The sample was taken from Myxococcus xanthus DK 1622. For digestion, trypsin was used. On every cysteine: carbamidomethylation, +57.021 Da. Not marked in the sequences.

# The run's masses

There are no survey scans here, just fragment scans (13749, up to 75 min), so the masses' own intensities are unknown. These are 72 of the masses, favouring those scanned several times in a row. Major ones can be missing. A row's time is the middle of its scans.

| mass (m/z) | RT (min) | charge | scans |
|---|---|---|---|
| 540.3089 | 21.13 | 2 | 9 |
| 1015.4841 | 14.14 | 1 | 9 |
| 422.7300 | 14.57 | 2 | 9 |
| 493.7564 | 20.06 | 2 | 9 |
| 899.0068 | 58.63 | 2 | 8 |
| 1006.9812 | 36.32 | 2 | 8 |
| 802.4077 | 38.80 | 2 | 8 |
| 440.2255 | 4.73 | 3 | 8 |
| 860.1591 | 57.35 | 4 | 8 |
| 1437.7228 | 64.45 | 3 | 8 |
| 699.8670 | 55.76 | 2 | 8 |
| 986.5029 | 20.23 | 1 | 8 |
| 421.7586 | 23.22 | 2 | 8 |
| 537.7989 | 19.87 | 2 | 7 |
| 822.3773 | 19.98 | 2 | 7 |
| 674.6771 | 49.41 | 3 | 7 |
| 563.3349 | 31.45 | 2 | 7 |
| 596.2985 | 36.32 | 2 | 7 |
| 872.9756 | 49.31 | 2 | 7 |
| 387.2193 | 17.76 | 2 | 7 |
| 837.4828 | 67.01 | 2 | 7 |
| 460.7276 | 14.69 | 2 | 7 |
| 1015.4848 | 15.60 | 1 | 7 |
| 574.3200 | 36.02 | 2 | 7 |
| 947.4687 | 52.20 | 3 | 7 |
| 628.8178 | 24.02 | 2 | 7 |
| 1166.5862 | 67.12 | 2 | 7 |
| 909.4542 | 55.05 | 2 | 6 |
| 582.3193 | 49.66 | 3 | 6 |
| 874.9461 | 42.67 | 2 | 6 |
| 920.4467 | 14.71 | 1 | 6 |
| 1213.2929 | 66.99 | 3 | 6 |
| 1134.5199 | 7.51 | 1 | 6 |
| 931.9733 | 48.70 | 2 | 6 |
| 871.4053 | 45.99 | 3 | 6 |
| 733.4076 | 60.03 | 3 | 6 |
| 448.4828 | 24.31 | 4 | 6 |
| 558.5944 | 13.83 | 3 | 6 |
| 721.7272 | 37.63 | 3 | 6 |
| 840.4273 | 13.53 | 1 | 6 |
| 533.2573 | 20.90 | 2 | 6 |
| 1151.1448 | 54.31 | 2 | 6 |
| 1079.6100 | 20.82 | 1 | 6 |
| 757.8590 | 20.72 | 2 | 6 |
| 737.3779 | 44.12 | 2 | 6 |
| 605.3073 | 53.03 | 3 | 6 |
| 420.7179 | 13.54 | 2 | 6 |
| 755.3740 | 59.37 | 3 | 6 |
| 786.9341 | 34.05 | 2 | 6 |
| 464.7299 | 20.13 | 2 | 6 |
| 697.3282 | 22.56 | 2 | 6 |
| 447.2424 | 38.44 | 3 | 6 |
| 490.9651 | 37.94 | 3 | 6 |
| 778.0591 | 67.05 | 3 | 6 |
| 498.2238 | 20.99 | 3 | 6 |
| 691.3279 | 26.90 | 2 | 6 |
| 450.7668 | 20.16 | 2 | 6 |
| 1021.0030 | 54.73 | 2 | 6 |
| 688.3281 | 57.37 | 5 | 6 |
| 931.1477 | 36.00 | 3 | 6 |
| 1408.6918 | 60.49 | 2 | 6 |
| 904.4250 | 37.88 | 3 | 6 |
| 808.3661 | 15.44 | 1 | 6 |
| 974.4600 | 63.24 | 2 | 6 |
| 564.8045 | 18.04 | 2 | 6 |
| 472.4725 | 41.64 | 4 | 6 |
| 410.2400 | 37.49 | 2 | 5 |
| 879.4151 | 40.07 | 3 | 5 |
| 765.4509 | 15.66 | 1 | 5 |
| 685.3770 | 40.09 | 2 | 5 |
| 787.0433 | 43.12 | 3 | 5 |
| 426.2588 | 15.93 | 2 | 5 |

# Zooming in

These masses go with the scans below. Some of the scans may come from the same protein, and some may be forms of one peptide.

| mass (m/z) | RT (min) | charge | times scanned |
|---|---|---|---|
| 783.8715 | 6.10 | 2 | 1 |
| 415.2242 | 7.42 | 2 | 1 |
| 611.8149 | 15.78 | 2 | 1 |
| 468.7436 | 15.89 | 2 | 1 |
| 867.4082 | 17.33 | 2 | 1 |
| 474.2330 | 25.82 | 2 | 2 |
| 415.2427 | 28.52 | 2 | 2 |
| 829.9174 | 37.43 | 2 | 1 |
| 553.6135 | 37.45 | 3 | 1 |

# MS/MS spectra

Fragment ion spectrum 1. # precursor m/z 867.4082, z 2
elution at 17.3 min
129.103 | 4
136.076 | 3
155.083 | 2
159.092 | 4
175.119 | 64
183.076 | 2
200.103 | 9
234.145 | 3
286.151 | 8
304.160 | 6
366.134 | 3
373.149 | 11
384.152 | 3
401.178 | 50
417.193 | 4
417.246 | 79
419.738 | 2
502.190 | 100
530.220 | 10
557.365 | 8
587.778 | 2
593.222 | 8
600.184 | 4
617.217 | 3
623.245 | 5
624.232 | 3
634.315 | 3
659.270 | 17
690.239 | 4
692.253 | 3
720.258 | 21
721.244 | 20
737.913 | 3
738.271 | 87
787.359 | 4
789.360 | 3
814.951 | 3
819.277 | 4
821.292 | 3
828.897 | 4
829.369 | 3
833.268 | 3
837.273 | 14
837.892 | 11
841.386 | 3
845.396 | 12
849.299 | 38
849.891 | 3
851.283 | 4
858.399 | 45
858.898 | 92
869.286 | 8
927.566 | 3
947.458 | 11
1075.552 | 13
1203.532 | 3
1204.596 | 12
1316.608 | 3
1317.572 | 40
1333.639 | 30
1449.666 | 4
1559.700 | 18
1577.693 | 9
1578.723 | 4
Interpreted peaks: 175.119: y1 +R, 304.160: y2 +E, 417.246: y3 +L, 947.458: y8, 1075.552: y9 +K, 1204.596: y10 +E, 1333.639: y11 +E, 789.360: y13(2+) +ED, 286.151: b2 +RE, 401.178: b3 +D, 530.220: b4 +E, 659.270: b5 +E, 787.359: b6 +K, 1317.572: b11, 1559.700: b13 +LE, 1316.608: y11-NH3, 384.152: b3-NH3, 858.399: prec-H2O(2+), 858.898: prec-NH3(2+), 373.149: int(AWD), 159.092: immonium W
Leading candidate: REDEEKGTAWDLER
ID confidence: very high, 99%
Lower-ranked matches: none

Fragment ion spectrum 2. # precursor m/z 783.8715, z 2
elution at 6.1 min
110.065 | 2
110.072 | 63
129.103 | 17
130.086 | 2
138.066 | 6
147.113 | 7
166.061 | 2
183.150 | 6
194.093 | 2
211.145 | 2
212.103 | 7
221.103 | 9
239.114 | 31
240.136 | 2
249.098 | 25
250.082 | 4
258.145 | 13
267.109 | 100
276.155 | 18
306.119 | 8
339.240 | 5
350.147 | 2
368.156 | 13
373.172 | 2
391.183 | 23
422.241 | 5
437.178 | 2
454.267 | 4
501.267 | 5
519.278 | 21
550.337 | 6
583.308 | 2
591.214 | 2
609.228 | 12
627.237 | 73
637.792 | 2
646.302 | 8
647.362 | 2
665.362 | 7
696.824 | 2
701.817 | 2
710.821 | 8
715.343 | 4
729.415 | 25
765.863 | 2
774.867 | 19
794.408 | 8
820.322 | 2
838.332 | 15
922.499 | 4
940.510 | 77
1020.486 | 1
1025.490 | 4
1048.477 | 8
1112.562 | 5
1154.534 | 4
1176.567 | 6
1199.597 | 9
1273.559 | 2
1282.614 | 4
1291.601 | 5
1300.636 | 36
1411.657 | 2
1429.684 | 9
Interpreted peaks: 147.113: y1 +K, 276.155: y2 +E, 391.183: y3 +D, 519.278: y4 +K, 729.415: y6 +PI, 940.510: y8 +PN, 1112.562: y10 +GD, 1199.597: y11 +S, 1300.636: y12 +T, 1429.684: y13 +E, 715.343: y13(2+), 267.109: b2 +HE, 368.156: b3 +T, 627.237: b6 +SGD, 838.332: b8 +PN, 1048.477: b10 +PI, 1176.567: b11 +K, 1291.601: b12 +D, 646.302: b12(2+), 710.821: b13(2+) +E, 129.103: y1-H2O, 130.086: y1-NH3, 258.145: y2-H2O, 373.172: y3-H2O, 501.267: y4-H2O, 922.499: y8-H2O, 249.098: b2-H2O, 350.147: b3-H2O, 437.178: b4-H2O, 609.228: b6-H2O, 820.322: b8-H2O, 637.792: b12-NH3(2+), 701.817: b13-H2O(2+), 239.114: a2, 774.867: prec-H2O(2+), 183.150: int(PI-CO), 211.145: int(PI), 212.103: int(PN), 339.240: int(PIK), 422.241: int(PNPI), 454.267: int(PIKD), 550.337: int(PNPIK), 583.308: int(PIKDE), 665.362: int(PNPIKD), 110.072: immonium H
Leading candidate: HETSGDPNPIKDEK
ID confidence: very high, 99%
Lower-ranked matches: none

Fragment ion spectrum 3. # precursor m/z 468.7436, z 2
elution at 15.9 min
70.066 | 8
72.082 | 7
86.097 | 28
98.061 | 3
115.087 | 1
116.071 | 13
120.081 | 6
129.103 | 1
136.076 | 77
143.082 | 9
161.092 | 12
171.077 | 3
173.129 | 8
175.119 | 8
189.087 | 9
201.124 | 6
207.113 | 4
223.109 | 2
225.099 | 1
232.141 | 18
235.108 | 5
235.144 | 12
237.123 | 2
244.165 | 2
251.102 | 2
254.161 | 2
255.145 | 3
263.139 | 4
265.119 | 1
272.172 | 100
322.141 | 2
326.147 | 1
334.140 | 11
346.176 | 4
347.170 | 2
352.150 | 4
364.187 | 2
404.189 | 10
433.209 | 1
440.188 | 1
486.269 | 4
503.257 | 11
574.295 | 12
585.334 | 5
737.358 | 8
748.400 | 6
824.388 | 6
Interpreted peaks: 175.119: y1 +R, 272.172: y2 +P, 486.269: y4 +VD, 585.334: y5 +V, 748.400: y6 +Y, 189.087: b2 +ST, 352.150: b3 +Y, 254.161: y2-H2O, 255.145: y2-NH3, 171.077: b2-H2O, 334.140: b3-H2O, 433.209: b4-H2O, 161.092: a2, 235.144: int(YV-CO), 237.123: int(TY-CO), 263.139: int(YV), 265.119: int(TY), 70.066: immonium P, 72.082: immonium V, 136.076: immonium Y
Leading candidate: STYVVDPR
ID confidence: very high, 99%
Lower-ranked matches: none
Likely co-fragmented peptide: LSYAVGDGR (2+, m/z 469.24): 201.124: b2, 232.141: y2, 347.170: y3, 364.187: b3, 404.189: y4, 503.257: y5, 574.295: y6, 737.358: y7, 824.388: y8

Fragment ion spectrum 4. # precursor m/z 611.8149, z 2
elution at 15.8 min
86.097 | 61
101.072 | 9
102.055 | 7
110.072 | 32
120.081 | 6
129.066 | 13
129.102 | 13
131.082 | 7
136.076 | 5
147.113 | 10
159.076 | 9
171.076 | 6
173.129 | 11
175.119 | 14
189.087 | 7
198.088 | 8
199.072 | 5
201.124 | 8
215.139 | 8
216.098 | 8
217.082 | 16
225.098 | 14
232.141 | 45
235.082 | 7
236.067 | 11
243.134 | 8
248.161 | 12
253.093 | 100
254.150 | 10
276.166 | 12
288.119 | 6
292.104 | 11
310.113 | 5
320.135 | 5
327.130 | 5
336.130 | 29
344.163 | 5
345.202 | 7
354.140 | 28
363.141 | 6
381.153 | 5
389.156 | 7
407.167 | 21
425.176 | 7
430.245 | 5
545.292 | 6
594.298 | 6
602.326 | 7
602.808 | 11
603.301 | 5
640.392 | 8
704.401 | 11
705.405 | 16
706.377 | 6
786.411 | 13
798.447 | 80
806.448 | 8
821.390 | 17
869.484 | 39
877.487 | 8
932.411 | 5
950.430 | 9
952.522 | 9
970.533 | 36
Interpreted peaks: 175.119: y1 +R, 232.141: y2 +G, 602.326: y6, 798.447: y8 +PV, 869.484: y9 +A, 970.533: y10 +T, 253.093: b2 +DH, 354.140: b3 +T, 425.176: b4 +A, 952.522: y10-H2O, 545.292: y11-H2O(2+), 235.082: b2-H2O, 336.130: b3-H2O, 407.167: b4-H2O, 225.098: a2, 602.808: prec-H2O(2+), 603.301: prec-NH3(2+), 86.097: immonium L/I, 110.072: immonium H
Leading candidate: DHTAPVALADGR
ID confidence: very high, 99%
Lower-ranked matches: none

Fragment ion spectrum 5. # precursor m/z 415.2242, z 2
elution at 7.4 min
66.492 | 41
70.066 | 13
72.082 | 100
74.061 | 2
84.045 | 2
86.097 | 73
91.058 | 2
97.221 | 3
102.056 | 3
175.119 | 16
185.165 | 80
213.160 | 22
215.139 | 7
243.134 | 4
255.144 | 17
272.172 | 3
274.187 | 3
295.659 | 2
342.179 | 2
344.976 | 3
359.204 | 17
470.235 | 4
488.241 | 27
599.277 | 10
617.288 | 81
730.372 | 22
Interpreted peaks: 175.119: y1 +R, 272.172: y2 +P, 359.204: y3 +S, 488.241: y4 +E, 617.288: y5 +E, 730.372: y6 +L, 213.160: b2 +VL, 255.144: y2-NH3, 342.179: y3-NH3, 470.235: y4-H2O, 599.277: y5-H2O, 185.165: a2, 215.139: int(LE-CO), 243.134: int(LE), 70.066: immonium P, 72.082: immonium V, 84.045: immonium E-H2O, 86.097: immonium L/I, 102.056: immonium E
Leading candidate: VLEESPR
ID confidence: very high, 99%
Lower-ranked matches: none

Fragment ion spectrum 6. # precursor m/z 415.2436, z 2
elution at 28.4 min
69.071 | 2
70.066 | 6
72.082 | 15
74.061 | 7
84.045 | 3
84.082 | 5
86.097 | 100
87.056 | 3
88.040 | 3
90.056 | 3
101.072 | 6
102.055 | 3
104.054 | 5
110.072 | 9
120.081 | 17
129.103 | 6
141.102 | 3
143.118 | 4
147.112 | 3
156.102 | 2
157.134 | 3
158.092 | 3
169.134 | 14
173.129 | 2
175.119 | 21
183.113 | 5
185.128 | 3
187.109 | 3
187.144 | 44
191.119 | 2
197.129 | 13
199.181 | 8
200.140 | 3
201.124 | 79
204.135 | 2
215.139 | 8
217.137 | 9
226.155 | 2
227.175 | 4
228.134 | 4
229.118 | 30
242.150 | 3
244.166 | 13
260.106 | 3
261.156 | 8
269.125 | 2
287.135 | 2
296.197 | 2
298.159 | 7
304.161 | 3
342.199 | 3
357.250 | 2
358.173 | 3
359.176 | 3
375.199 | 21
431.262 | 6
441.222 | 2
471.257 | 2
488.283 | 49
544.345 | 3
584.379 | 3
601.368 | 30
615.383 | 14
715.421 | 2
Interpreted peaks: 175.119: y1 +R, 304.161: y2 +E, 375.199: y3 +A, 488.283: y4 +L, 601.368: y5 +I, 229.118: b2 +DL, 342.199: b3 +I, 158.092: y1-NH3, 287.135: y2-NH3, 358.173: y3-NH3, 471.257: y4-NH3, 88.040: a1, 201.124: a2, 157.134: int(LA-CO), 185.128: int(LA), 199.181: int(LI-CO), 227.175: int(LI), 84.045: immonium E-H2O, 86.097: immonium L/I, 102.055: immonium E
Leading candidate: DLILAER
ID confidence: high, 85%
Lower-ranked matches: none

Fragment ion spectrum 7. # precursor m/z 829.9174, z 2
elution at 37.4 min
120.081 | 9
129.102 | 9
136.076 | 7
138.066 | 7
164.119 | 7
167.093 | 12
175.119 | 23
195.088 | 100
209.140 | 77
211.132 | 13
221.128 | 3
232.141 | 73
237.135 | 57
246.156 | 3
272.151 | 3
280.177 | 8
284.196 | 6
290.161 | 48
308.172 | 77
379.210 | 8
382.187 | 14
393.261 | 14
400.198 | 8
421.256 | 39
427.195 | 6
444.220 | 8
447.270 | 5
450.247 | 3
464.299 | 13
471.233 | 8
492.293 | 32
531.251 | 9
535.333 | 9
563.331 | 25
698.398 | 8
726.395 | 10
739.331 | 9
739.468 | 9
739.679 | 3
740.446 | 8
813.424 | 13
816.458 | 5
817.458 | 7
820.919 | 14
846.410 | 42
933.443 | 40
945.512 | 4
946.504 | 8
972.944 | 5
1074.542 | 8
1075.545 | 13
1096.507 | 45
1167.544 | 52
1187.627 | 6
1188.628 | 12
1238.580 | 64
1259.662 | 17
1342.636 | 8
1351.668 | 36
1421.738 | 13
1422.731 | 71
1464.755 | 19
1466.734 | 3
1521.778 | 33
Interpreted peaks: 175.119: y1 +R, 232.141: y2 +G, 444.220: y4 +PD, 531.251: y5 +S, 846.410: y8 +PAF, 933.443: y9 +S, 1096.507: y10 +Y, 1167.544: y11 +A, 1238.580: y12 +A, 1351.668: y13 +L, 1464.755: y14 +L, 1521.778: y15 +G, 195.088: b2 +HG, 308.172: b3 +L, 421.256: b4 +L, 492.293: b5 +A, 563.331: b6 +A, 726.395: b7 +Y, 813.424: b8 +S, 427.195: y4-NH3, 290.161: b3-H2O, 167.093: a2, 280.177: a3, 393.261: a4, 464.299: a5, 535.333: a6, 698.398: a7, 820.919: prec-H2O(2+), 284.196: int(GLL), 120.081: immonium F, 136.076: immonium Y
Leading candidate: HGLLAAYSPAFSPDGR
ID confidence: very high, 99%
Lower-ranked matches: none

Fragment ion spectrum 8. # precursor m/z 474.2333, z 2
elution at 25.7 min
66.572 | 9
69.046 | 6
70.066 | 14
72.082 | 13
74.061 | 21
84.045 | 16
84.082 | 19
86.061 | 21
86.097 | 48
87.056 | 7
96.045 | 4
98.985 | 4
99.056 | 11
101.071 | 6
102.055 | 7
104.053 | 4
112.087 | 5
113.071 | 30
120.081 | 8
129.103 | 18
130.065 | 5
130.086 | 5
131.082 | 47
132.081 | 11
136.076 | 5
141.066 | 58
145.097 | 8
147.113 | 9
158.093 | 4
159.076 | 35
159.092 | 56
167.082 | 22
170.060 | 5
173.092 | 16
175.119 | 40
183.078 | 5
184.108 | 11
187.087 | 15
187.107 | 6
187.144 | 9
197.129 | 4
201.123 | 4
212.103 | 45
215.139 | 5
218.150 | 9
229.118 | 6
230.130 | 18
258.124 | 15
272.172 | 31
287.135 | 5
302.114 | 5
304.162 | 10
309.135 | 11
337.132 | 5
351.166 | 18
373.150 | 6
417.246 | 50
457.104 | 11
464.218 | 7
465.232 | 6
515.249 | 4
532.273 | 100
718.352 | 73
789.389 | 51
Relative to scan 1, the neutral mass is about 786.35 Da lighter. The peaks in common include that scan's y1, y2 and y3.
Interpreted peaks: 175.119: y1 +R, 304.162: y2 +E, 417.246: y3 +L, 532.273: y4 +D, 718.352: y5 +W, 789.389: y6 +A, 159.076: b2 +GT, 158.093: y1-NH3, 287.135: y2-NH3, 515.249: y4-NH3, 258.124: y4-NH3(2+), 351.166: y5-NH3(2+), 141.066: b2-H2O, 212.103: b3-H2O, 131.082: a2, 465.232: prec-H2O(2+), 145.097: int(TA-CO), 173.092: int(TA), 201.123: int(DL-CO), 229.118: int(DL), 302.114: int(WD), 373.150: int(AWD), 74.061: immonium T, 84.045: immonium E-H2O, 86.097: immonium L/I, 102.055: immonium E, 112.087: immonium R-NH3, 159.092: immonium W
Leading candidate: GTAWDLER
ID confidence: very high, 99%
Lower-ranked matches: none

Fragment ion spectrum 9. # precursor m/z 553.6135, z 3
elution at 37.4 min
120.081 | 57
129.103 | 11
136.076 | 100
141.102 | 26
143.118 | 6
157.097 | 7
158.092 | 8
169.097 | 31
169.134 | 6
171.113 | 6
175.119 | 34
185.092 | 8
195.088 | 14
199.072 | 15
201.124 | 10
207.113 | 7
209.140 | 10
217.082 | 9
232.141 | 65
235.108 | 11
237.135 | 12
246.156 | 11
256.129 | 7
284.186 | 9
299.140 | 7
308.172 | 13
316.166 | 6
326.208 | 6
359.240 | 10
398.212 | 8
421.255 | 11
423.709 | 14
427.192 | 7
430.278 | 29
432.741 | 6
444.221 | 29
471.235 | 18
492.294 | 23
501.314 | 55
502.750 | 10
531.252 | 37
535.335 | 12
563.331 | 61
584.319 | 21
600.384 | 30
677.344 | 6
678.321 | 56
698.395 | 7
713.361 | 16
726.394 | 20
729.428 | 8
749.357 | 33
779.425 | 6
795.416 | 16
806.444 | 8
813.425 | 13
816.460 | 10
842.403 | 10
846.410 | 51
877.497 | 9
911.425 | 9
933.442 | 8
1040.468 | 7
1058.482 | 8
Same neutral mass as scan 7, in a different charge state and at about the same time. Recurring here: scan 7's b7, b8, y1, y2, y4, y5, y8 and y9.
Interpreted peaks: 175.119: y1 +R, 232.141: y2 +G, 444.221: y4 +PD, 531.252: y5 +S, 678.321: y6 +F, 749.357: y7 +A, 846.410: y8 +P, 423.709: y8(2+), 933.442: y9 +S, 195.088: b2 +HG, 308.172: b3 +L, 421.255: b4 +L, 492.294: b5 +A, 563.331: b6 +A, 726.394: b7 +Y, 813.425: b8 +S, 158.092: y1-NH3, 427.192: y4-NH3, 795.416: b8-H2O, 398.212: b8-H2O(2+), 535.335: a6, 698.395: a7, 141.102: int(PA-CO), 143.118: int(GL-CO), 157.097: int(SP-CO), 169.097: int(PA), 171.113: int(GL), 185.092: int(SP), 207.113: int(AY-CO), 235.108: int(AY), 256.129: int(SPA), 316.166: int(PAF), 120.081: immonium F, 136.076: immonium Y
Leading candidate: HGLLAAYSPAFSPDGR
ID confidence: very high, 99%
Lower-ranked matches: none

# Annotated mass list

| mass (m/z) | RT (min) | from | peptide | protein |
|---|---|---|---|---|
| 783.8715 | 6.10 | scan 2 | HETSGDPNPIKDEK | Lipoprotein (Q1D122) |
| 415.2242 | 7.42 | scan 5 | VLEESPR | TolB protein protein (Q1D9N1) |
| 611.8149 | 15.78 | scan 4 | DHTAPVALADGR | TolB protein protein (Q1D9N1) |
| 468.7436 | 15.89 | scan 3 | STYVVDPR | Lipoprotein (Q1D122) |
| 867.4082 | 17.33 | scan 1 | REDEEKGTAWDLER | nuoN |
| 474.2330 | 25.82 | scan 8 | GTAWDLER | nuoN |
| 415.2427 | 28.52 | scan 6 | DLILAER | - |
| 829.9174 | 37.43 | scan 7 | HGLLAAYSPAFSPDGR | TolB protein protein (Q1D9N1) |
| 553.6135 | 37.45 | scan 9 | HGLLAAYSPAFSPDGR | TolB protein protein (Q1D9N1) |

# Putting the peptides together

- Scans 1 and 8: 2 peptides of NADH-quinone oxidoreductase subunit N (nuoN, Q1DDD3). These scans cover residues 383-396 of its 519 residues.
- Scans 2 and 3: 2 peptides of Lipoprotein (MXAN_5508, Q1D122). These scans cover residues 52-59 and 127-140 of its 178 residues.
- Scans 4, 5, 7 and 9: 3 peptides of TolB protein protein (MXAN_2422, Q1D9N1). These scans cover residues 428-434, 626-641 and 723-734 of its 1225 residues.